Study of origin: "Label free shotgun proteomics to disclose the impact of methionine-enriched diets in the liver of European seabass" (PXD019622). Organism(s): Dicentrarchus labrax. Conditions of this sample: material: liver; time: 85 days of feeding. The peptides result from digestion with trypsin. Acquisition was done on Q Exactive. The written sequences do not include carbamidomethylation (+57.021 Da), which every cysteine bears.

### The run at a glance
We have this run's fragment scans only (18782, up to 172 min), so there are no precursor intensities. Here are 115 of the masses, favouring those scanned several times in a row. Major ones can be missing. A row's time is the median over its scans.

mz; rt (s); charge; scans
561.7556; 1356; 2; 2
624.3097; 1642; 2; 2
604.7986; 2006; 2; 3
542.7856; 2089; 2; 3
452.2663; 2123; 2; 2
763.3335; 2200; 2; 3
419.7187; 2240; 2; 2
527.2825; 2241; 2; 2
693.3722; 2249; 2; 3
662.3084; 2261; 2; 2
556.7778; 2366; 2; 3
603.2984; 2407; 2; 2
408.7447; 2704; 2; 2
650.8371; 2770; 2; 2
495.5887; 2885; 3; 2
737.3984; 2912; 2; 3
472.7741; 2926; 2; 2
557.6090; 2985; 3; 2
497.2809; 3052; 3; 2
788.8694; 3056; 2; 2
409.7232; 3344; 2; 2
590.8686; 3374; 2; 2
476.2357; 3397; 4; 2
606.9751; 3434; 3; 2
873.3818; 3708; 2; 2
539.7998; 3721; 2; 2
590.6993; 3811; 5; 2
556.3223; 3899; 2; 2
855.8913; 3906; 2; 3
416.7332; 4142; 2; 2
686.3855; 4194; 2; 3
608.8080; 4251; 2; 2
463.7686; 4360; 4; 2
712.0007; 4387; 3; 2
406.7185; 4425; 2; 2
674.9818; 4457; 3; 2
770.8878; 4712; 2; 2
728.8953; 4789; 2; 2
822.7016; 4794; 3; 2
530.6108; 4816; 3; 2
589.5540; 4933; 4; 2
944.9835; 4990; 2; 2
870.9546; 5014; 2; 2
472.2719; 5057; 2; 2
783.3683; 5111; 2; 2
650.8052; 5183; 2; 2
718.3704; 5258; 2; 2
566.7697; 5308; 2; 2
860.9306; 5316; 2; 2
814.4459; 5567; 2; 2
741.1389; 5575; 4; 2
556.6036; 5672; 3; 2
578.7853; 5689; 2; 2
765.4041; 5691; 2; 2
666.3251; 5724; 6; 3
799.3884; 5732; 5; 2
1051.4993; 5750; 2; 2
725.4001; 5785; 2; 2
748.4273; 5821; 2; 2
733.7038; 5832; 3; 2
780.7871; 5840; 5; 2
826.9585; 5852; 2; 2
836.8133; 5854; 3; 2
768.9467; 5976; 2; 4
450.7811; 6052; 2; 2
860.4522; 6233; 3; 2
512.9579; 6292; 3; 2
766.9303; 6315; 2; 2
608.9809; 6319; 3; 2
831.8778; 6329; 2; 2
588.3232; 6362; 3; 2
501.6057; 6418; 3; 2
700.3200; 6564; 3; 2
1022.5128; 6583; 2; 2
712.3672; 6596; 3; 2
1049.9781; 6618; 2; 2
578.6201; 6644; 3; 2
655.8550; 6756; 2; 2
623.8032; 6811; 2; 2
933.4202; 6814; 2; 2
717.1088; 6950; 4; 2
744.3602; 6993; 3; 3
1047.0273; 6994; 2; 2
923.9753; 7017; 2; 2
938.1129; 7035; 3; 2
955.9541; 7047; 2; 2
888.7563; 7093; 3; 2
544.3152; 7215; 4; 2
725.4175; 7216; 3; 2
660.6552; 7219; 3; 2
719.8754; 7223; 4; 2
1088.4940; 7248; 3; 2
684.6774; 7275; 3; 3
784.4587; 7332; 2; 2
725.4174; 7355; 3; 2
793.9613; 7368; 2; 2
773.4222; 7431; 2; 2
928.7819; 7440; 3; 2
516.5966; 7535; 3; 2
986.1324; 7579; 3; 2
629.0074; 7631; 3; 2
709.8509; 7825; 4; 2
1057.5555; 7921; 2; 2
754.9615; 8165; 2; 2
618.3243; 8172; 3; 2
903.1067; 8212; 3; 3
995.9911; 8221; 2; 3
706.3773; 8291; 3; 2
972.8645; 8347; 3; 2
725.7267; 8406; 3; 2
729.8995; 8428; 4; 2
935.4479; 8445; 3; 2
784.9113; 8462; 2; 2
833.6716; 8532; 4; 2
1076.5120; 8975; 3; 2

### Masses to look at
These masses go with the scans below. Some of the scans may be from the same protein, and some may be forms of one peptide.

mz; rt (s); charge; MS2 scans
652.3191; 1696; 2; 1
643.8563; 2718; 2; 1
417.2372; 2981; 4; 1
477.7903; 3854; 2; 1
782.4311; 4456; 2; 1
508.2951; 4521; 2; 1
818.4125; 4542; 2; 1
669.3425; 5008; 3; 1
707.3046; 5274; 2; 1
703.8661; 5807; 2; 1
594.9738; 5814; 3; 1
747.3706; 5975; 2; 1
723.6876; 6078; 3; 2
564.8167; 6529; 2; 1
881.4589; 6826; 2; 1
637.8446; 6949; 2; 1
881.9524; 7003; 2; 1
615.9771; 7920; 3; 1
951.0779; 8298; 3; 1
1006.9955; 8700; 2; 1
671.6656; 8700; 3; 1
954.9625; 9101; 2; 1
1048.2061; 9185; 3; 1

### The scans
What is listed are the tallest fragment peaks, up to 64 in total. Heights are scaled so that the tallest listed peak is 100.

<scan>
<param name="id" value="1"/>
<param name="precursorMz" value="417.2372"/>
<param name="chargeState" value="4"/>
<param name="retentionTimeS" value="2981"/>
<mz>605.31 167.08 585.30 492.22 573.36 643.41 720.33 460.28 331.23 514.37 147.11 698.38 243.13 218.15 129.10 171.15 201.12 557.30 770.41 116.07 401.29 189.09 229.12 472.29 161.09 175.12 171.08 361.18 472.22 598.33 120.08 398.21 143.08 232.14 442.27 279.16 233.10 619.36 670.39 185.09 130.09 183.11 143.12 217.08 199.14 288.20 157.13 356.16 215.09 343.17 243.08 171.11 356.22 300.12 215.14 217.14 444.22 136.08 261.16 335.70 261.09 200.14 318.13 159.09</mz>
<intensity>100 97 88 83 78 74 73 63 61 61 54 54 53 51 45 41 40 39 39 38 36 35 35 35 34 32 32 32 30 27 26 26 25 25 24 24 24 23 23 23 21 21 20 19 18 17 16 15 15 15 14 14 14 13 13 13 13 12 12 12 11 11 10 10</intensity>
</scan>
Assignment: ADRELIVVATSIHNK
Certainty: 0.99
Other possibilities: none close
Protein: Carboxymuconolactone decarboxylase-like domain-containing protein (si:ch211-175m2.5, A0A8C4F960)
Fragment ions:
| m/z | ion |
|---|---|
| 129.10 | y1-H2O |
| 130.09 | y1-NH3 |
| 147.11 | y1 |
| 261.16 | y2 |
| 343.17 | b3 |
| 398.21 | y3 |
| 444.22 | a4 |
| 472.22 | b4 |
| 557.30 | a5 |
| 585.30 | b5 |
| 598.33 | y5 |
| 670.39 | a6 |
| 698.38 | b6 |
| 770.41 | y7 |

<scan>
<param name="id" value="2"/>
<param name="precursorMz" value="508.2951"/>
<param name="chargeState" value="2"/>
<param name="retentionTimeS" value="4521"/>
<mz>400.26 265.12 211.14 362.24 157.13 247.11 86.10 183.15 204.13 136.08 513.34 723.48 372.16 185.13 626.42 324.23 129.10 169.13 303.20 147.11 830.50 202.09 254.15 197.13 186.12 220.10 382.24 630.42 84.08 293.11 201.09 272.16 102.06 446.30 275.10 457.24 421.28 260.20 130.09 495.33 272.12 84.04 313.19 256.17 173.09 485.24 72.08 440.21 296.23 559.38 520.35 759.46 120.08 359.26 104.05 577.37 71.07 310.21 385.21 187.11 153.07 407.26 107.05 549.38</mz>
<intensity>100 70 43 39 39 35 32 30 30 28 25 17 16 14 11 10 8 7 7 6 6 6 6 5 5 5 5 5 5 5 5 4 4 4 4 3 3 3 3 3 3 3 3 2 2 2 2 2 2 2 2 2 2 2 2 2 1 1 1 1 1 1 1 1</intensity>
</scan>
Assignment: EYPLIPVGK
Certainty: 0.99
Other possibilities: none close
Protein: Catalase (cat, A0A8C4IF59)
Fragment ions:
| m/z | ion |
|---|---|
| 72.08 | imm. V |
| 84.04 | imm. E-H2O |
| 84.08 | imm. K-NH3 |
| 86.10 | imm. L/I |
| 102.06 | a1 |
| 129.10 | y1-H2O |
| 130.09 | y1-NH3 |
| 136.08 | imm. Y |
| 147.11 | y1 |
| 169.13 | internal PV-CO |
| 183.15 | internal PL-CO |
| 186.12 | y2-H2O |
| 187.11 | y2-NH3 |
| 197.13 | internal PV |
| 204.13 | y2 |
| 211.14 | internal PL |
| 254.15 | internal PVG |
| 265.12 | a2 |
| 275.10 | b2-H2O |
| 293.11 | b2 |
| 303.20 | y3 |
| 310.21 | internal IPV |
| 324.23 | internal PLI |
| 362.24 | y7++ |
| 372.16 | b3-H2O |
| 382.24 | y4-H2O |
| 400.26 | y4 |
| 421.28 | internal PLIP |
| 485.24 | b4-H2O |
| 513.34 | y5 |
| 520.35 | internal PLIPV |
| 577.37 | internal PLIPVG |
| 626.42 | y6 |
| 723.48 | y7 |

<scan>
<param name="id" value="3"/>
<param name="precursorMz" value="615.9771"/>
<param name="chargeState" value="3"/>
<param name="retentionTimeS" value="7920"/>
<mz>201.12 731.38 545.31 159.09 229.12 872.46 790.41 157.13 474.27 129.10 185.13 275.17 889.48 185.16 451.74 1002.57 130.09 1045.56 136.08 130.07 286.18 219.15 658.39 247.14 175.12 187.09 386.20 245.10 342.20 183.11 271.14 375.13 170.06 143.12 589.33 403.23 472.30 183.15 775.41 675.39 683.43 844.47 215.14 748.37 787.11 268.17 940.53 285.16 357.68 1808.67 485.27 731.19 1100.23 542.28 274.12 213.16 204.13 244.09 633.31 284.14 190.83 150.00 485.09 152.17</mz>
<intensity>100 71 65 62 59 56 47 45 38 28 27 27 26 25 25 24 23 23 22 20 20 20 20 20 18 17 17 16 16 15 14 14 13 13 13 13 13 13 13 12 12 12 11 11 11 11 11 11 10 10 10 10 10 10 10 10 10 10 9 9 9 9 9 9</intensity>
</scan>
Assignment: ALTMQDLDNIWAAQAGK
Certainty: 0.99
Other possibilities: none close
Protein: ubiquitinyl hydrolase 1 (usp9, A0A8C4GNU2)
Fragment ions:
| m/z | ion |
|---|---|
| 129.10 | y1-H2O |
| 130.09 | y1-NH3 |
| 157.13 | a2 |
| 159.09 | imm. W |
| 185.13 | b2 |
| 204.13 | y2 |
| 268.17 | b3-H2O |
| 271.14 | internal AAQ |
| 275.17 | y3 |
| 286.18 | b3 |
| 357.68 | y7-NH3++ |
| 375.13 | internal MQD |
| 386.20 | y4-NH3 |
| 403.23 | y4 |
| 474.27 | y5 |
| 545.31 | y6 |
| 731.38 | y7 |
| 844.47 | y8 |

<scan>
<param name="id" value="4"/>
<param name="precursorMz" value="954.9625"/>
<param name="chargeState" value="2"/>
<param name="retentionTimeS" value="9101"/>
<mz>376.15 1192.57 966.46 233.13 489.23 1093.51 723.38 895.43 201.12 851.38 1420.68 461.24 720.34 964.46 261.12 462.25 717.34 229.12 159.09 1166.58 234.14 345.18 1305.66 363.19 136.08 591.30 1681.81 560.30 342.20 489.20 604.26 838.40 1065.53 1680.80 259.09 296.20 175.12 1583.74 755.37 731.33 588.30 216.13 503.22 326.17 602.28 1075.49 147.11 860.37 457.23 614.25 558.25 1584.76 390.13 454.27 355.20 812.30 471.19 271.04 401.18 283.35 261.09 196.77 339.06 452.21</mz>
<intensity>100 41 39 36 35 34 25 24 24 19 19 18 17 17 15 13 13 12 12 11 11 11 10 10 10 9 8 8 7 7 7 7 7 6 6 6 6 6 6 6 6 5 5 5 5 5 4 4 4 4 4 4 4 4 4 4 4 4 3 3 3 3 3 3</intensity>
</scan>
Assignment: DLPYDIVELMEEVESK
Certainty: 0.99
Other possibilities: none close
Protein: Carboxymuconolactone decarboxylase-like domain-containing protein (si:ch211-175m2.5, A0A8C4F960)
Fragment ions:
| m/z | ion |
|---|---|
| 136.08 | imm. Y |
| 147.11 | y1 |
| 201.12 | a2 |
| 216.13 | y2-H2O |
| 229.12 | b2 |
| 233.13 | internal PY-CO |
| 234.14 | y2 |
| 259.09 | internal EE |
| 261.09 | internal ME |
| 261.12 | internal PY |
| 326.17 | b3 |
| 342.20 | internal IVE |
| 345.18 | y3-H2O |
| 363.19 | y3 |
| 376.15 | internal PYD |
| 390.13 | internal MEE |
| 457.23 | internal DIVE |
| 461.24 | a4 |
| 462.25 | y4 |
| 489.20 | internal MEEV |
| 489.23 | b4 |
| 503.22 | internal ELME |
| 588.30 | internal PYDIV |
| 591.30 | y5 |
| 604.26 | b5 |
| 717.34 | b6 |
| 720.34 | y6 |
| 851.38 | y7 |
| 964.46 | y8 |
| 1075.49 | y9-H2O |
| 1093.51 | y9 |
| 1192.57 | y10 |
| 1305.66 | y11 |
| 1420.68 | y12 |
| 1583.74 | y13 |
| 1680.80 | y14 |
| 1681.81 | y14 isotope |

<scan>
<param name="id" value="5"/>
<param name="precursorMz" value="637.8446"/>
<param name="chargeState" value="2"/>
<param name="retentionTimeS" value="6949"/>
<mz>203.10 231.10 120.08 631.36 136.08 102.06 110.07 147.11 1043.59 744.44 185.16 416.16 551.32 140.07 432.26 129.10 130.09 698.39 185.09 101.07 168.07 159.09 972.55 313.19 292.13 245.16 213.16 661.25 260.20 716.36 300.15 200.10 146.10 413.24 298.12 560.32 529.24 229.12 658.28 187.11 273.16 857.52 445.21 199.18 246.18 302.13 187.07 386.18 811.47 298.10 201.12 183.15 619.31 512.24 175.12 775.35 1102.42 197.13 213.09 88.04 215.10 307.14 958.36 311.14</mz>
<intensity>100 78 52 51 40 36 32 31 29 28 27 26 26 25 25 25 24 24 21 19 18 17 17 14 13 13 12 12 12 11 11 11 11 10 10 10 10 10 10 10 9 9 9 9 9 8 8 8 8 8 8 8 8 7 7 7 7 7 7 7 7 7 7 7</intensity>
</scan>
Assignment: none found
Seems to contain ions of: DYHIEEGEELFYQLK, 3+, precursor 638.30. Ions: y1 147.11, y2 260.20, b3 416.16, b4 529.24, y4 551.32, b5 658.28, y5 698.39, y6 811.47, b9 1102.42

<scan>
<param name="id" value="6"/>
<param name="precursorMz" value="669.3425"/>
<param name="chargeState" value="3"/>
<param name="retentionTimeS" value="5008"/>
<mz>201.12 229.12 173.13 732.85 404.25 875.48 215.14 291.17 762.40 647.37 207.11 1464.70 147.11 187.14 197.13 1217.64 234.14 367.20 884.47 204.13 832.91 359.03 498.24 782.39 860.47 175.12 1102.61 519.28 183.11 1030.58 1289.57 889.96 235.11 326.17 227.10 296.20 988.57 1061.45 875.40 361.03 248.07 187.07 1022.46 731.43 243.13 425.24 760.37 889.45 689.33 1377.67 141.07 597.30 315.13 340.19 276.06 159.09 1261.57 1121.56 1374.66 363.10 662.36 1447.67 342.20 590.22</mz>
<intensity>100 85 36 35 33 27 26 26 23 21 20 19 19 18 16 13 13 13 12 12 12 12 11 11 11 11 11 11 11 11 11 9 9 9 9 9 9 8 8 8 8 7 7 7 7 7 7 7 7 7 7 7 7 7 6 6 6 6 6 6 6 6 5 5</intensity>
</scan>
Assignment: VELTVSCDNLLDKDIGSK
Certainty: 0.99
Other possibilities: none close
Protein: Copine-3 (A0A8C4H1V0)
Fragment ions:
| m/z | ion |
|---|---|
| 147.11 | y1 |
| 187.14 | internal LT-CO |
| 197.13 | internal LT-H2O |
| 201.12 | a2 |
| 215.14 | internal LT |
| 229.12 | b2 |
| 234.14 | y2 |
| 243.13 | internal EL |
| 248.07 | internal SC |
| 276.06 | internal CD |
| 291.17 | y3 |
| 342.20 | b3 |
| 363.10 | internal SCD |
| 404.25 | y4 |
| 425.24 | b4-H2O |
| 519.28 | y5 |
| 647.37 | y6 |
| 689.33 | y12++ |
| 732.85 | y13++ |
| 762.40 | y7 |
| 782.39 | y14++ |
| 832.91 | y15++ |
| 875.48 | y8 |
| 889.45 | y16++ |
| 889.96 | y16++ isotope |
| 988.57 | y9 |
| 1102.61 | y10 |
| 1217.64 | y11 |
| 1377.67 | y12 |
| 1447.67 | y13-NH3 |
| 1464.70 | y13 |

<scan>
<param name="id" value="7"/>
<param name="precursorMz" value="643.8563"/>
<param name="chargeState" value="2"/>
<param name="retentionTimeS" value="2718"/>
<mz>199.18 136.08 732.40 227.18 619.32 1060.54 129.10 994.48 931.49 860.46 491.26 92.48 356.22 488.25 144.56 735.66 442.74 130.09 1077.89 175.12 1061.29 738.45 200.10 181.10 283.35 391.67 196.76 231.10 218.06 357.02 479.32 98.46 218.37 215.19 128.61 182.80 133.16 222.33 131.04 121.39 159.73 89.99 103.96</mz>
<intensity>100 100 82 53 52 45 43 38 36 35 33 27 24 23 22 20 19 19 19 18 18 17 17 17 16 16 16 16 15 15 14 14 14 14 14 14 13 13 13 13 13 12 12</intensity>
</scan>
Assignment: LLEAQLQTQSR
Certainty: 0.99
Other possibilities: none close
Protein: Unconventional myosin-Vb (myo5b, A0A8P4GD79)
Fragment ions:
| m/z | ion |
|---|---|
| 175.12 | y1 |
| 199.18 | a2 |
| 200.10 | internal AQ |
| 227.18 | b2 |
| 356.22 | b3 |
| 491.26 | y4 |
| 619.32 | y5 |
| 732.40 | y6 |
| 860.46 | y7 |
| 931.49 | y8 |
| 1060.54 | y9 |

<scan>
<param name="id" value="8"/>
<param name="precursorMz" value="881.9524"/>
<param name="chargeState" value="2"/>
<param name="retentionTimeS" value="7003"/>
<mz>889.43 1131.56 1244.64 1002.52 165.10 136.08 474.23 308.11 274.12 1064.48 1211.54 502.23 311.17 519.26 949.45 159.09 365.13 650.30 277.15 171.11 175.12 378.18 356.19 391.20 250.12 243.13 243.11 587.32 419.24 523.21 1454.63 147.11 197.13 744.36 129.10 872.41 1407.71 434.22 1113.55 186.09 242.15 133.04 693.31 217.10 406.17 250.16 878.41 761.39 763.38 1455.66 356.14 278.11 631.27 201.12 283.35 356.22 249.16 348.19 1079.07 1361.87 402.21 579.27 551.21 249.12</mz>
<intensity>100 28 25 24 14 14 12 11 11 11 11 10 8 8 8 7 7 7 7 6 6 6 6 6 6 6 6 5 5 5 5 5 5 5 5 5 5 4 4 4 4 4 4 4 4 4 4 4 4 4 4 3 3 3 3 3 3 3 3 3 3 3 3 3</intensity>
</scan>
Assignment: LGANYLQ(deam)IPVNCPFR
Certainty: 0.99
Other possibilities: none close
Protein: Catalase (cat, A0A8C4IF59)
Fragment ions:
| m/z | ion |
|---|---|
| 133.04 | imm. C(cam) |
| 136.08 | imm. Y |
| 171.11 | b2 |
| 175.12 | y1 |
| 186.09 | internal AN |
| 197.13 | internal PV |
| 242.15 | b3 |
| 243.11 | internal GAN |
| 243.13 | internal LQ(deam) |
| 249.16 | internal YL-CO |
| 250.12 | internal NY-CO |
| 277.15 | internal YL |
| 278.11 | internal NY |
| 311.17 | internal PVN |
| 356.19 | b4 |
| 356.22 | internal LQ(deam)I |
| 391.20 | internal NYL |
| 402.21 | y3-NH3 |
| 406.17 | internal GANY |
| 419.24 | y3 |
| 502.23 | b5-NH3 |
| 519.26 | b5 |
| 579.27 | y4 |
| 693.31 | y5 |
| 744.36 | b7-NH3 |
| 761.39 | b7 |
| 872.41 | y7-NH3 |
| 889.43 | y7 |
| 1002.52 | y8 |
| 1131.56 | y9 |
| 1244.64 | y10 |
| 1407.71 | y11 |

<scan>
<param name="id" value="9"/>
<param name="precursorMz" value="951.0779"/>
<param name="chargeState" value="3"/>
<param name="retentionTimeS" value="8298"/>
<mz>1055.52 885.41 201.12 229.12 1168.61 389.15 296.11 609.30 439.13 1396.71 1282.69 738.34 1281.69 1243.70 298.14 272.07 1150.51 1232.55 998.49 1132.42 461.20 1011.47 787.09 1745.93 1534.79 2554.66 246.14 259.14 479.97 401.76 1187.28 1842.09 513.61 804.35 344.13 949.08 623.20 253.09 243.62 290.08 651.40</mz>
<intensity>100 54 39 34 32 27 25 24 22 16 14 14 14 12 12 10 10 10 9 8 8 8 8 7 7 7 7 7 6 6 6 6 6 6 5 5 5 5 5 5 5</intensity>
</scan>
Assignment: VECYDYDNDGSHDLIGIFETTMTR
Certainty: 0.99
Other possibilities: none close
Protein: Copine-3 (A0A8C4H1V0)
Fragment ions:
| m/z | ion |
|---|---|
| 201.12 | a2 |
| 229.12 | b2 |
| 253.09 | internal HD |
| 259.14 | y2-NH3 |
| 272.07 | internal EC-H2O |
| 290.08 | internal EC |
| 389.15 | b3 |
| 439.13 | internal CYD |
| 609.30 | y5 |
| 738.34 | y6 |
| 885.41 | y7 |
| 998.49 | y8 |
| 1011.47 | y18++ |
| 1055.52 | y9 |
| 1150.51 | y20++ |
| 1168.61 | y10 |
| 1281.69 | y11 |
| 1282.69 | y11 isotope |
| 1396.71 | y12 |

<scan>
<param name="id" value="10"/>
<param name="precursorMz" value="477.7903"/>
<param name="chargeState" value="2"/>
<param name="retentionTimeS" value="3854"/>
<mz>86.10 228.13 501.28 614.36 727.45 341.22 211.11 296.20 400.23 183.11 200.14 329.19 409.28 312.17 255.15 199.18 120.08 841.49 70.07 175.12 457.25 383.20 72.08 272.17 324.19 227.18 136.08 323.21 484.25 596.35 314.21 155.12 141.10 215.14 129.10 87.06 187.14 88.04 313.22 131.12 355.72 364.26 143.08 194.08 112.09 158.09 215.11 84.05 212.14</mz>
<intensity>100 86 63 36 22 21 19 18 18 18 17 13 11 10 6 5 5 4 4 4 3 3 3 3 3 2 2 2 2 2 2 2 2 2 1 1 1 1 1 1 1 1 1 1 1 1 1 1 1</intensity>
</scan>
Assignment: LNLLTAGPR
Certainty: 0.99
Other possibilities: none close
Protein: Catalase (cat, A0A8C4IF59)
Fragment ions:
| m/z | ion |
|---|---|
| 70.07 | imm. P |
| 86.10 | imm. L/I |
| 87.06 | imm. N |
| 112.09 | imm. R-NH3 |
| 158.09 | y1-NH3 |
| 175.12 | y1 |
| 187.14 | internal LT-CO |
| 199.18 | internal LL-CO |
| 200.14 | a2 |
| 211.11 | b2-NH3 |
| 215.14 | internal LT |
| 227.18 | internal LL |
| 228.13 | b2 |
| 255.15 | y2-NH3 |
| 272.17 | y2 |
| 312.17 | y3-NH3 |
| 313.22 | a3 |
| 323.21 | b3-H2O |
| 324.19 | b3-NH3 |
| 329.19 | y3 |
| 341.22 | b3 |
| 383.20 | y4-NH3 |
| 400.23 | y4 |
| 484.25 | y5-NH3 |
| 501.28 | y5 |
| 596.35 | y6-H2O |
| 614.36 | y6 |
| 727.45 | y7 |
| 841.49 | y8 |

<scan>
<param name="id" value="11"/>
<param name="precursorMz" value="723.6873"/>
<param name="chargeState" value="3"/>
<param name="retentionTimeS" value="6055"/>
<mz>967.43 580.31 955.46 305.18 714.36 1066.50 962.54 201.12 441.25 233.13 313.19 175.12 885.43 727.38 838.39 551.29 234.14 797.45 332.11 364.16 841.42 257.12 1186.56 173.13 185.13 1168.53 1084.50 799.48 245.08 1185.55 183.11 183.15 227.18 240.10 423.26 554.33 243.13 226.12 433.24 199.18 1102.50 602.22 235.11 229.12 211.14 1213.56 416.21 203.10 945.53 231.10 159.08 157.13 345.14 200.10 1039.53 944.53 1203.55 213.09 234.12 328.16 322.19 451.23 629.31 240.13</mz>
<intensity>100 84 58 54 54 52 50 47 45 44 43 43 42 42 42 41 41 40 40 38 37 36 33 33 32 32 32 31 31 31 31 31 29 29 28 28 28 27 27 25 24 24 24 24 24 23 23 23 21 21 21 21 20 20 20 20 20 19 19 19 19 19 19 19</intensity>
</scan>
Assignment: LAQQISDEVTENNFFQASK
Certainty: 0.99
Other possibilities: none close
Protein: ubiquitinyl hydrolase 1 (usp9, A0A8C4GNU2)
Fragment ions:
| m/z | ion |
|---|---|
| 157.13 | a2 |
| 185.13 | b2 |
| 234.14 | y2 |
| 305.18 | y3 |
| 313.19 | b3 |
| 328.16 | internal AQQ |
| 332.11 | internal SDE |
| 345.14 | internal TEN |
| 416.21 | y4-NH3 |
| 433.24 | y4 |
| 441.25 | b4 |
| 554.33 | b5 |
| 580.31 | y5 |
| 727.38 | y6 |
| 841.42 | y7 |
| 885.43 | b8 |
| 955.46 | y8 |
| 1066.50 | y9-H2O |
| 1084.50 | y9 |
| 1168.53 | y10-NH3 |
| 1185.55 | y10 |
| 1186.56 | y10 isotope |

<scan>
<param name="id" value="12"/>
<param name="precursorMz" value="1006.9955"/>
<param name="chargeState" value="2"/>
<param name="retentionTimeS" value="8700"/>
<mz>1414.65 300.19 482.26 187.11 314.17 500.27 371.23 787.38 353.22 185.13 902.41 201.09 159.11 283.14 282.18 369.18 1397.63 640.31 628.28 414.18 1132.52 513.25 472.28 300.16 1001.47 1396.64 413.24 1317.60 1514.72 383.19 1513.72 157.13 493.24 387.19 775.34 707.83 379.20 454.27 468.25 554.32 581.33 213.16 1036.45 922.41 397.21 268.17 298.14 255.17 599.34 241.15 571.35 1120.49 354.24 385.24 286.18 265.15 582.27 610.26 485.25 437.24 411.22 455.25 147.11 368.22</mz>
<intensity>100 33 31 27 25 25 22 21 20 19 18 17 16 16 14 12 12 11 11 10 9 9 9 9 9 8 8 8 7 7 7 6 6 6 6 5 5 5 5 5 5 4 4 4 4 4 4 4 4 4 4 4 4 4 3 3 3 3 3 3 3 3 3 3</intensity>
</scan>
Assignment: SVLAEVPGQMVDFFNTMK
Certainty: 0.99
Other possibilities: none close
Protein: Copine-3 (A0A8C4H1V0)
Fragment ions:
| m/z | ion |
|---|---|
| 147.11 | y1 |
| 157.13 | internal LA-CO |
| 159.11 | a2 |
| 185.13 | internal LA |
| 187.11 | b2 |
| 201.09 | internal AE |
| 213.16 | internal VL |
| 282.18 | b3-H2O |
| 283.14 | internal PGQ |
| 300.16 | internal AEV |
| 300.19 | b3 |
| 314.17 | internal LAE |
| 353.22 | b4-H2O |
| 371.23 | b4 |
| 379.20 | y3 |
| 383.19 | internal EVPG |
| 397.21 | internal AEVP |
| 413.24 | internal VLAE |
| 414.18 | internal PGQM |
| 472.28 | a5 |
| 482.26 | b5-H2O |
| 493.24 | y4 |
| 500.27 | b5 |
| 513.25 | internal PGQMV |
| 571.35 | a6 |
| 581.33 | b6-H2O |
| 599.34 | b6 |
| 628.28 | internal PGQMVD |
| 640.31 | y5 |
| 707.83 | y12++ |
| 787.38 | y6 |
| 902.41 | y7 |
| 1001.47 | y8 |
| 1132.52 | y9 |
| 1317.60 | y11 |
| 1396.64 | y12-H2O |
| 1397.63 | y12-NH3 |
| 1414.65 | y12 |
| 1513.72 | y13 |
| 1514.72 | y13 isotope |

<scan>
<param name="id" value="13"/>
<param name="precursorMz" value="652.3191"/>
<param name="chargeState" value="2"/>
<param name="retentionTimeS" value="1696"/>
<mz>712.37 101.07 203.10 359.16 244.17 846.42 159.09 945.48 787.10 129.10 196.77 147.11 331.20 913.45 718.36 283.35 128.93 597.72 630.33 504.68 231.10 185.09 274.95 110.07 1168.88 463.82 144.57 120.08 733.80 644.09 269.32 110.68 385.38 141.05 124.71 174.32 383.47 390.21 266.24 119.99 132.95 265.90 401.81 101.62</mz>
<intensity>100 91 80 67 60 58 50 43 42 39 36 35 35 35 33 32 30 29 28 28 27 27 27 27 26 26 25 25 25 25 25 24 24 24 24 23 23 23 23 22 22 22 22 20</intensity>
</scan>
Assignment: TEQVQNCLSPK
Certainty: 0.99
Other possibilities: none close
Protein: Copine-3 (A0A8C4H1V0)
Fragment ions:
| m/z | ion |
|---|---|
| 101.07 | imm. Q |
| 129.10 | y1-H2O |
| 147.11 | y1 |
| 203.10 | a2 |
| 231.10 | b2 |
| 244.17 | y2 |
| 331.20 | y3 |
| 359.16 | b3 |
| 718.36 | y6 |
| 846.42 | y7 |
| 945.48 | y8 |

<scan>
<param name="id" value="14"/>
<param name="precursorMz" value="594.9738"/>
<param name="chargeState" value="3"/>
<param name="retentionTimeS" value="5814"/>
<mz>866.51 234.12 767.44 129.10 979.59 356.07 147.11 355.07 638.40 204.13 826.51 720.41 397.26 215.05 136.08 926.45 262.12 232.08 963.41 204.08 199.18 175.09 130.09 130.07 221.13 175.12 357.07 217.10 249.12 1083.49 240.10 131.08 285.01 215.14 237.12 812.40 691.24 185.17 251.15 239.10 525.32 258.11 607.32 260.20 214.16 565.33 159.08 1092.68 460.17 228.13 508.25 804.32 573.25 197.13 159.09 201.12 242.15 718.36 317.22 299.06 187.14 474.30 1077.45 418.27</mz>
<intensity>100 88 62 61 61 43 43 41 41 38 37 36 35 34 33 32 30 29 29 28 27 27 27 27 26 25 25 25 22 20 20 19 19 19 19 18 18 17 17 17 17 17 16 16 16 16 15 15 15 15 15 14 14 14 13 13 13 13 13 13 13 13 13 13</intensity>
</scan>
Assignment: ACSDEQLLVELQHIK
Certainty: 0.99
Other possibilities: none close
Protein: E3 ubiquitin-protein ligase HUWE1 (huwe1, A0A8C4I1S7)
Fragment ions:
| m/z | ion |
|---|---|
| 129.10 | y1-H2O |
| 130.09 | y1-NH3 |
| 147.11 | y1 |
| 204.08 | a2 |
| 232.08 | b2 |
| 260.20 | y2 |
| 397.26 | y3 |
| 460.17 | internal SDEQ |
| 508.25 | internal ELQH |
| 525.32 | y4 |
| 638.40 | y5 |
| 691.24 | b6 |
| 767.44 | y6 |
| 804.32 | b7 |
| 866.51 | y7 |
| 979.59 | y8 |
| 1092.68 | y9 |

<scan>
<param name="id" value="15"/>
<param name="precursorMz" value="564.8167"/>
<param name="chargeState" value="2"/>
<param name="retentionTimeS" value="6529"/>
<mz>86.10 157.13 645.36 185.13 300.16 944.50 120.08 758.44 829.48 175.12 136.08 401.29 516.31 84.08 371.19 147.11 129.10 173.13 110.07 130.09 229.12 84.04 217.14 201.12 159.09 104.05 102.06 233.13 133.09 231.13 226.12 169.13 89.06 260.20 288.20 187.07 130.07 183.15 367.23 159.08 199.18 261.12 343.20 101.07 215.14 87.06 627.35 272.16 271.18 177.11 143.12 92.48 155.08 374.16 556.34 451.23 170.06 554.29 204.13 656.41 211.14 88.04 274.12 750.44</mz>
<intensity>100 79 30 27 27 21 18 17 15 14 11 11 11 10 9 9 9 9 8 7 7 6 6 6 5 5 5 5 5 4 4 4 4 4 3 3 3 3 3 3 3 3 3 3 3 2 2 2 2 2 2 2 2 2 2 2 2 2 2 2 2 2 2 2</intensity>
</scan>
Assignment: ALDAIEDIIR
Certainty: 0.99
Other possibilities: none close
Protein: Apolipoprotein Ba (apoba, A0A8C4DSJ0)
Fragment ions:
| m/z | ion |
|---|---|
| 84.04 | imm. E-H2O |
| 86.10 | imm. L/I |
| 88.04 | imm. D |
| 102.06 | imm. E |
| 157.13 | a2 |
| 159.08 | internal DA-CO |
| 175.12 | y1 |
| 185.13 | b2 |
| 187.07 | internal DA |
| 201.12 | internal LD-CO |
| 229.12 | internal LD |
| 271.18 | y2-NH3 |
| 272.16 | a3 |
| 288.20 | y2 |
| 300.16 | b3 |
| 343.20 | a4 |
| 371.19 | b4 |
| 401.29 | y3 |
| 516.31 | y4 |
| 627.35 | y5-H2O |
| 645.36 | y5 |
| 758.44 | y6 |
| 829.48 | y7 |
| 944.50 | y8 |

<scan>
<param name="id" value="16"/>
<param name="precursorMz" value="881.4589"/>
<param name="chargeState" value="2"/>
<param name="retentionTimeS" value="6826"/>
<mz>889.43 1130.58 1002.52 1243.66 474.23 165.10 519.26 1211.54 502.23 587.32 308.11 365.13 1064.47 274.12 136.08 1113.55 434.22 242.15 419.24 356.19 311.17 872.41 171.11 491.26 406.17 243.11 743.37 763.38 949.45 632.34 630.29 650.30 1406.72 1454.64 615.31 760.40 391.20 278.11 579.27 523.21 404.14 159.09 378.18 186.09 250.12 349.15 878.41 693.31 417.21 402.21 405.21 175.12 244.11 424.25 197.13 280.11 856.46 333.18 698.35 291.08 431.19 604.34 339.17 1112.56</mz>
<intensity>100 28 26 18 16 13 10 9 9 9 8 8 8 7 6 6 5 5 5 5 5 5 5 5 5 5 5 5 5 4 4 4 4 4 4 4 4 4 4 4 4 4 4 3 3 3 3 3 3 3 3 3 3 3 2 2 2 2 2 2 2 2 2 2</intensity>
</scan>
Compared with scan 8, this peptide measures about 0.99 Da lighter. Shared peaks include that scan's b4, b5, y1, y3, y4, y5, y7 and y8. Moved by the same mass: that scan's b7 to 760.40, y9 to 1130.58, y10 to 1243.66, y11 to 1406.72.
Assignment: LGANYLQIPVNCPFR
Certainty: 0.99
Other possibilities: none close
Protein: Catalase (cat, A0A8C4IF59)
Fragment ions:
| m/z | ion |
|---|---|
| 136.08 | imm. Y |
| 171.11 | b2 |
| 175.12 | y1 |
| 186.09 | internal AN |
| 197.13 | internal PV |
| 242.15 | b3 |
| 243.11 | internal GAN |
| 250.12 | internal NY-CO |
| 278.11 | internal NY |
| 311.17 | internal PVN |
| 339.17 | b4-NH3 |
| 349.15 | internal ANY |
| 356.19 | b4 |
| 391.20 | internal NYL |
| 402.21 | y3-NH3 |
| 405.21 | internal YLQ |
| 406.17 | internal GANY |
| 419.24 | y3 |
| 424.25 | internal IPVN |
| 491.26 | a5 |
| 502.23 | b5-NH3 |
| 519.26 | b5 |
| 579.27 | y4 |
| 604.34 | a6 |
| 615.31 | b6-NH3 |
| 632.34 | b6 |
| 693.31 | y5 |
| 743.37 | b7-NH3 |
| 760.40 | b7 |
| 856.46 | b8-NH3 |
| 872.41 | y7-NH3 |
| 889.43 | y7 |
| 1002.52 | y8 |
| 1113.55 | y9-NH3 |
| 1130.58 | y9 |
| 1243.66 | y10 |
| 1406.72 | y11 |

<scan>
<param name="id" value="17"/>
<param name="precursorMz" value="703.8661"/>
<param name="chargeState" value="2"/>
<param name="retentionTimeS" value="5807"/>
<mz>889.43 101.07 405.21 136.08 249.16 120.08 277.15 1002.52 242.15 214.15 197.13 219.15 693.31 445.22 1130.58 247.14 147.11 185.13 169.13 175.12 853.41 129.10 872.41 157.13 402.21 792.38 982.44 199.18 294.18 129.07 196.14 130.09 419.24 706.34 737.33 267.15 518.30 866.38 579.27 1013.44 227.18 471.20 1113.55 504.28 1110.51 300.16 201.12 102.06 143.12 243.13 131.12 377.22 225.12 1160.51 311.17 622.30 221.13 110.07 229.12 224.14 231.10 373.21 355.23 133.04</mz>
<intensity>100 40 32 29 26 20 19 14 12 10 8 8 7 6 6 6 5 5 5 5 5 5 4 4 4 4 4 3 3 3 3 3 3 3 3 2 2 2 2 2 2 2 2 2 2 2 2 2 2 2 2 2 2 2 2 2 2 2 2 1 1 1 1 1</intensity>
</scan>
Relative to scan 16, the neutral mass is about 355.19 Da lighter. Shared peaks include scan 16's y1, y3, y4, y5, y7, y8 and y9. Shifted by that mass: scan 16's b6 to 277.15 (b2 here), b7 to 405.21 (b3 here).
Assignment: YLQIPVNCPFR
Certainty: 0.99
Other possibilities: none close
Protein: Catalase (cat, A0A8C4IF59)
Fragment ions:
| m/z | ion |
|---|---|
| 101.07 | imm. Q |
| 120.08 | imm. F |
| 133.04 | imm. C(cam) |
| 136.08 | imm. Y |
| 169.13 | internal PV-CO |
| 175.12 | y1 |
| 197.13 | internal PV |
| 214.15 | internal LQ-CO |
| 242.15 | internal LQ |
| 249.16 | a2 |
| 277.15 | b2 |
| 311.17 | internal PVN |
| 355.23 | internal LQI |
| 377.22 | a3 |
| 402.21 | y3-NH3 |
| 405.21 | b3 |
| 419.24 | y3 |
| 445.22 | y7++ |
| 471.20 | internal PVNC |
| 518.30 | b4 |
| 579.27 | y4 |
| 693.31 | y5 |
| 792.38 | y6 |
| 872.41 | y7-NH3 |
| 889.43 | y7 |
| 1002.52 | y8 |
| 1113.55 | y9-NH3 |
| 1130.58 | y9 |

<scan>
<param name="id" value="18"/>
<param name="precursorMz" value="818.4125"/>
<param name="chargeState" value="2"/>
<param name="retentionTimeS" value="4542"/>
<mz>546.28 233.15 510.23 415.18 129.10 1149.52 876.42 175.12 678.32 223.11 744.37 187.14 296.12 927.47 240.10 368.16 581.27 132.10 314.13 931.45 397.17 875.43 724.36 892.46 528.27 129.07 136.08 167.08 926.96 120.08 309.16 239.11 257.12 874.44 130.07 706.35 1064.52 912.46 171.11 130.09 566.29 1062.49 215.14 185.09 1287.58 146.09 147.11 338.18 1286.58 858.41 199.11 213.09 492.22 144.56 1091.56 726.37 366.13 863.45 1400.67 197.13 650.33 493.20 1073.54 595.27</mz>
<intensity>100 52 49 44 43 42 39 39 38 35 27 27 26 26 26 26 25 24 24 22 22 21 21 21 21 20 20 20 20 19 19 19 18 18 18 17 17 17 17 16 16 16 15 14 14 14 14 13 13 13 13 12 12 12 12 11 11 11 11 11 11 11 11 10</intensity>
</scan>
Assignment: LTPPNSNPAPTPSETI
Certainty: 0.90
Other possibilities: none close
Protein: Copine-3 (A0A8C4H1V0)
Fragment ions:
| m/z | ion |
|---|---|
| 132.10 | y1 |
| 187.14 | a2 |
| 197.13 | b2-H2O |
| 215.14 | b2 |
| 233.15 | y2 |
| 296.12 | internal PSE-H2O |
| 309.16 | internal PPN |
| 314.13 | internal PSE |
| 415.18 | internal TPSE |
| 510.23 | internal PPNSN |
| 528.27 | y5-H2O |
| 546.28 | y5 |
| 581.27 | internal PNSNPA |
| 706.35 | b7-H2O |
| 724.36 | b7 |
| 726.37 | y7-H2O |
| 744.37 | y7 |
| 874.44 | b9-H2O |
| 875.43 | b9-NH3 |
| 892.46 | b9 |
| 912.46 | y9 |

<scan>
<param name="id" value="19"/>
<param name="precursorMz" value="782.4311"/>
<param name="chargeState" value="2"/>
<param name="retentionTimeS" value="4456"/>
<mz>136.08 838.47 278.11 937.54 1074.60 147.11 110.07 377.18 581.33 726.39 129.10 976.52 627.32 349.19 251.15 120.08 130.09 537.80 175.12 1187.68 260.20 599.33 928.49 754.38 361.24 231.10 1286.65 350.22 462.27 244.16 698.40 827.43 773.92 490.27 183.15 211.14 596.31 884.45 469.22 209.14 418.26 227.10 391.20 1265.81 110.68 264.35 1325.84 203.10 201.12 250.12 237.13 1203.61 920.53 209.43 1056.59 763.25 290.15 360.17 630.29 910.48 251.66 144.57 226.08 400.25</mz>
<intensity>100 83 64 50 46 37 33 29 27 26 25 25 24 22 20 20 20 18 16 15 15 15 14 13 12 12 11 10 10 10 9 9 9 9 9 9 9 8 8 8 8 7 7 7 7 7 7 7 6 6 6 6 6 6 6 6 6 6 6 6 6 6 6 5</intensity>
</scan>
Assignment: GGYVLHVGTVYGTLK
Certainty: 0.99
Other possibilities: none close
Protein: Alanine--tRNA ligase (AARS, A0A8C4ETP0)
Fragment ions:
| m/z | ion |
|---|---|
| 110.07 | imm. H |
| 129.10 | y1-H2O |
| 130.09 | y1-NH3 |
| 136.08 | imm. Y |
| 147.11 | y1 |
| 201.12 | internal TV |
| 209.14 | internal HV-CO |
| 237.13 | internal HV |
| 250.12 | a3 |
| 251.15 | internal LH |
| 260.20 | y2 |
| 278.11 | b3 |
| 349.19 | a4 |
| 350.22 | internal VLH |
| 361.24 | y3 |
| 377.18 | b4 |
| 400.25 | y4-H2O |
| 418.26 | y4 |
| 462.27 | a5 |
| 490.27 | b5 |
| 537.80 | y10++ |
| 581.33 | y5 |
| 599.33 | a6 |
| 627.32 | b6 |
| 698.40 | a7 |
| 726.39 | b7 |
| 773.92 | p-NH3++ |
| 838.47 | y8 |
| 884.45 | b9 |
| 937.54 | y9 |
| 1056.59 | y10-H2O |
| 1074.60 | y10 |
| 1187.68 | y11 |
| 1203.61 | b12 |
| 1286.65 | b13-H2O |

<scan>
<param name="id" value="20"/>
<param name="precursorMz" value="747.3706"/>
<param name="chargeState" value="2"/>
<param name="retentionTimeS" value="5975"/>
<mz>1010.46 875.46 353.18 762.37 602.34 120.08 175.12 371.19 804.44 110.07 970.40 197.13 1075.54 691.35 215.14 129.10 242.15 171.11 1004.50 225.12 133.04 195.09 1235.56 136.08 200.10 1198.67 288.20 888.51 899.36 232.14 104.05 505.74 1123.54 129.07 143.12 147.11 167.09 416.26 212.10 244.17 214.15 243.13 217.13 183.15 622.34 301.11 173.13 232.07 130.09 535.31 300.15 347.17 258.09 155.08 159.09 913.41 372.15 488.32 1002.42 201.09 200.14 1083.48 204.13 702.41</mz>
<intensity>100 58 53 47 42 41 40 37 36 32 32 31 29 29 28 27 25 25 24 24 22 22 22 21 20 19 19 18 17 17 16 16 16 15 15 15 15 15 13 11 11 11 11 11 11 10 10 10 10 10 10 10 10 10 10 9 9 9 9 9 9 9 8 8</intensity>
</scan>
Assignment: ELQLPCMSSLTSK
Certainty: 0.99
Other possibilities: none close
Protein: E3 ubiquitin-protein ligase HUWE1 (huwe1, A0A8C4I1S7)
Fragment ions:
| m/z | ion |
|---|---|
| 104.05 | imm. M |
| 129.10 | y1-H2O |
| 130.09 | y1-NH3 |
| 133.04 | imm. C(cam) |
| 147.11 | y1 |
| 215.14 | a2 |
| 225.12 | b2-H2O |
| 243.13 | b2 |
| 353.18 | b3-H2O |
| 371.19 | b3 |
| 505.74 | y9++ |
| 535.31 | y5 |
| 622.34 | y6 |
| 913.41 | y8 |
| 1010.46 | y9 |
| 1123.54 | y10 |
Probably mixed in: GHPLGATGLAQCAELCWQLR, 3+, precursor 746.70. Ions: y1 175.12, b2 195.09, y2 288.20, y3 416.26, y4 602.34, b8 691.35, y5 762.37, b9 804.44, y6 875.46, y7 1004.50, y8 1075.54, y9 1235.56

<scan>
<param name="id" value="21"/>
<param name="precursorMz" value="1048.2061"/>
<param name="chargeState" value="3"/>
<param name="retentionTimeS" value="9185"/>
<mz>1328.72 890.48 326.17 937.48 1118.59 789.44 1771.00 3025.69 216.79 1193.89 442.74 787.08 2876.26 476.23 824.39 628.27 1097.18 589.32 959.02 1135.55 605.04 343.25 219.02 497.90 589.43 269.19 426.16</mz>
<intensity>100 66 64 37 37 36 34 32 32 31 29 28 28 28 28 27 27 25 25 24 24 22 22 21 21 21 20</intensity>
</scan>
Assignment: TIPGDTAWLLYDTYGFPLDLTSLIAEEK
Certainty: 0.60
Other possibilities: none close
Protein: Alanine--tRNA ligase (AARS, A0A8C4ETP0), if the peptide is right
Fragment ions:
| m/z | ion |
|---|---|
| 326.17 | internal PLD |
| 476.23 | y4 |
| 589.32 | y5 |
| 628.27 | internal PGDTAW |
| 789.44 | y7 |
| 824.39 | b8-H2O |
| 890.48 | y8 |
| 937.48 | b9-H2O |
| 1118.59 | y10 |
| 1328.72 | y12 |

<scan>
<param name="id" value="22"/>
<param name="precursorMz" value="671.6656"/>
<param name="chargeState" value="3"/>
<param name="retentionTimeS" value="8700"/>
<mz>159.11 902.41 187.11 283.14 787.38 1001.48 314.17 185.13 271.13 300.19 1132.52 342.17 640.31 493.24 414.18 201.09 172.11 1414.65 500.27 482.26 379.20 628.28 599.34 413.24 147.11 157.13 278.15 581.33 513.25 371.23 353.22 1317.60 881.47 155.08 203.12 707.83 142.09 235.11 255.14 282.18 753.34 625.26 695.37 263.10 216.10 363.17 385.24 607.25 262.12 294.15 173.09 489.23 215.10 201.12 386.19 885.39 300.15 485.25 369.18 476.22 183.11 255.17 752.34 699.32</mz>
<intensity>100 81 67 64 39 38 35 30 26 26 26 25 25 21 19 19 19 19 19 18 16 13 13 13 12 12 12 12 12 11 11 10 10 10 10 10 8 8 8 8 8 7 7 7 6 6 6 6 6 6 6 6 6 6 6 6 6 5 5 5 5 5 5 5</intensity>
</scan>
The same neutral mass as scan 12, in a different charge state and at about the same time. Recurring here: scan 12's y5, y6, y7, y8, y9, y11, y12 and y12++.
Assignment: SVLAEVPGQMVDFFNTMK
Certainty: 0.99
Other possibilities: none close
Protein: Copine-3 (A0A8C4H1V0)
Fragment ions:
| m/z | ion |
|---|---|
| 147.11 | y1 |
| 155.08 | internal PG |
| 157.13 | internal LA-CO |
| 159.11 | a2 |
| 173.09 | internal AE-CO |
| 185.13 | internal LA |
| 187.11 | b2 |
| 201.09 | internal AE |
| 215.10 | internal VD |
| 216.10 | internal NT |
| 235.11 | internal DF-CO |
| 262.12 | internal FN |
| 263.10 | internal DF |
| 278.15 | y2 |
| 282.18 | b3-H2O |
| 283.14 | internal PGQ |
| 300.15 | internal AEV |
| 300.19 | b3 |
| 314.17 | internal LAE |
| 353.22 | b4-H2O |
| 363.17 | internal FNT |
| 371.23 | b4 |
| 379.20 | y3 |
| 413.24 | internal VLAE |
| 414.18 | internal PGQM |
| 476.22 | y4-NH3 |
| 482.26 | b5-H2O |
| 493.24 | y4 |
| 500.27 | b5 |
| 513.25 | internal PGQMV |
| 581.33 | b6-H2O |
| 599.34 | b6 |
| 628.28 | internal PGQMVD |
| 640.31 | y5 |
| 699.32 | y12-NH3++ |
| 707.83 | y12++ |
| 787.38 | y6 |
| 881.47 | b9 |
| 885.39 | y7-NH3 |
| 902.41 | y7 |
| 1001.48 | y8 |
| 1132.52 | y9 |
| 1317.60 | y11 |
| 1414.65 | y12 |

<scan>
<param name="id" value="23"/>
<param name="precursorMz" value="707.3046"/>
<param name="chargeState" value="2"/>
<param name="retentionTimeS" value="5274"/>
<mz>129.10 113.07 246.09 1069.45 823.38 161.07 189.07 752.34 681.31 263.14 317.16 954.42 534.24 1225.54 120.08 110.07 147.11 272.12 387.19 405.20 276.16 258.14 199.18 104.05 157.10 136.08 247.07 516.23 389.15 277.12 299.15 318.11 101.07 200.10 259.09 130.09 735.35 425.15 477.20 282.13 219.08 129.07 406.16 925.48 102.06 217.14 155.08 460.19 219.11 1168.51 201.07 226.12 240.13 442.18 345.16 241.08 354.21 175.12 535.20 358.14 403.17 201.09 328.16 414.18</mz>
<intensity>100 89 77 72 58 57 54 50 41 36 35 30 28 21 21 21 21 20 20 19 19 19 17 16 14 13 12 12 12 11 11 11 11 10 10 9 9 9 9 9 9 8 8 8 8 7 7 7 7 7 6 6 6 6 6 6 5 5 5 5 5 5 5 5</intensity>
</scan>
Assignment: GMGVDMAAFEEEK
Certainty: 0.99
Other possibilities: none close
Protein: Alanine--tRNA ligase (AARS, A0A8C4ETP0)
Fragment ions:
| m/z | ion |
|---|---|
| 102.06 | imm. E |
| 104.05 | imm. M |
| 120.08 | imm. F |
| 129.10 | y1-H2O |
| 130.09 | y1-NH3 |
| 147.11 | y1 |
| 157.10 | internal GV |
| 161.07 | a2 |
| 189.07 | b2 |
| 219.08 | internal DM-CO |
| 219.11 | internal AF |
| 241.08 | internal EE-H2O |
| 246.09 | b3 |
| 247.07 | internal DM |
| 258.14 | y2-H2O |
| 259.09 | internal EE |
| 272.12 | internal GVD |
| 276.16 | y2 |
| 277.12 | internal FE |
| 317.16 | a4 |
| 318.11 | internal DMA |
| 345.16 | b4 |
| 387.19 | y3-H2O |
| 389.15 | internal DMAA |
| 403.17 | internal MGVD |
| 405.20 | y3 |
| 406.16 | internal FEE |
| 442.18 | b5-H2O |
| 460.19 | b5 |
| 477.20 | internal AFEE |
| 516.23 | y4-H2O |
| 534.24 | y4 |
| 535.20 | internal FEEE |
| 681.31 | y5 |
| 752.34 | y6 |
| 823.38 | y7 |
| 954.42 | y8 |
| 1069.45 | y9 |
| 1168.51 | y10 |
| 1225.54 | y11 |

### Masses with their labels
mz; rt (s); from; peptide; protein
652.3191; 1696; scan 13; TEQVQNCLSPK; Copine-3 (A0A8C4H1V0)
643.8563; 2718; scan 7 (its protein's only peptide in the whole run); LLEAQLQTQSR; myo5b (rests on one peptide)
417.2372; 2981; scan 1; ADRELIVVATSIHNK; si:ch211-175m2.5
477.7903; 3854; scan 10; LNLLTAGPR; cat
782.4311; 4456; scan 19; GGYVLHVGTVYGTLK; AARS
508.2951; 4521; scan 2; EYPLIPVGK; cat
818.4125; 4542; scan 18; LTPPNSNPAPTPSETI; Copine-3 (A0A8C4H1V0)
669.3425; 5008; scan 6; VELTVSCDNLLDKDIGSK; Copine-3 (A0A8C4H1V0)
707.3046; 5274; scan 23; GMGVDMAAFEEEK; AARS
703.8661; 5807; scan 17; YLQIPVNCPFR; cat
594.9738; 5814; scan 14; ACSDEQLLVELQHIK; huwe1
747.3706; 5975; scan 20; ELQLPCMSSLTSK; huwe1
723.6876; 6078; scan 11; LAQQISDEVTENNFFQASK; usp9
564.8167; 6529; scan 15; ALDAIEDIIR; apoba
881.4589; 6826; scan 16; LGANYLQIPVNCPFR; cat
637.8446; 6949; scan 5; unknown; -
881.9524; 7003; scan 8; LGANYLQ(deam)IPVNCPFR; cat
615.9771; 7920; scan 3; ALTMQDLDNIWAAQAGK; usp9
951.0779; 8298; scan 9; VECYDYDNDGSHDLIGIFETTMTR; Copine-3 (A0A8C4H1V0)
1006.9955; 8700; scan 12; SVLAEVPGQMVDFFNTMK; Copine-3 (A0A8C4H1V0)
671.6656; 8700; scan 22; SVLAEVPGQMVDFFNTMK; Copine-3 (A0A8C4H1V0)
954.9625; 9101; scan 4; DLPYDIVELMEEVESK; si:ch211-175m2.5
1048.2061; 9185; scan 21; TIPGDTAWLLYDTYGFPLDLTSLIAEEK (uncertain); AARS, if the peptide is right

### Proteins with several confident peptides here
- Scans 1 and 4: 2 peptides of Carboxymuconolactone decarboxylase-like domain-containing protein (si:ch211-175m2.5, A0A8C4F960). These scans cover residues 63-78 and 117-131 of its 251 residues.
- Scans 2, 8, 10, 16 and 17: 4 peptides of Catalase (cat, A0A8C4IF59). These scans cover residues 39-47, 307-315 and 366-380 of its 527 residues.
- Scans 3 and 11: 2 peptides of ubiquitinyl hydrolase 1 (usp9, A0A8C4GNU2). These scans cover residues 426-442 and 1223-1241 of its 2605 residues.
- Scans 6, 9, 12, 13, 18 and 22: 5 peptides of Copine-3 (A0A8C4H1V0). These scans cover residues 34-51, 73-83, 236-259 and 533-566 of its 566 residues.
- Scans 14 and 20: 2 peptides of E3 ubiquitin-protein ligase HUWE1 (huwe1, A0A8C4I1S7). These scans cover residues 28-42 and 3870-3882 of its 4576 residues.
- Scans 19 and 23: 2 peptides of Alanine--tRNA ligase (AARS, A0A8C4ETP0). These scans cover residues 469-481 and 606-620 of its 1002 residues. Scan 21 may belong here too.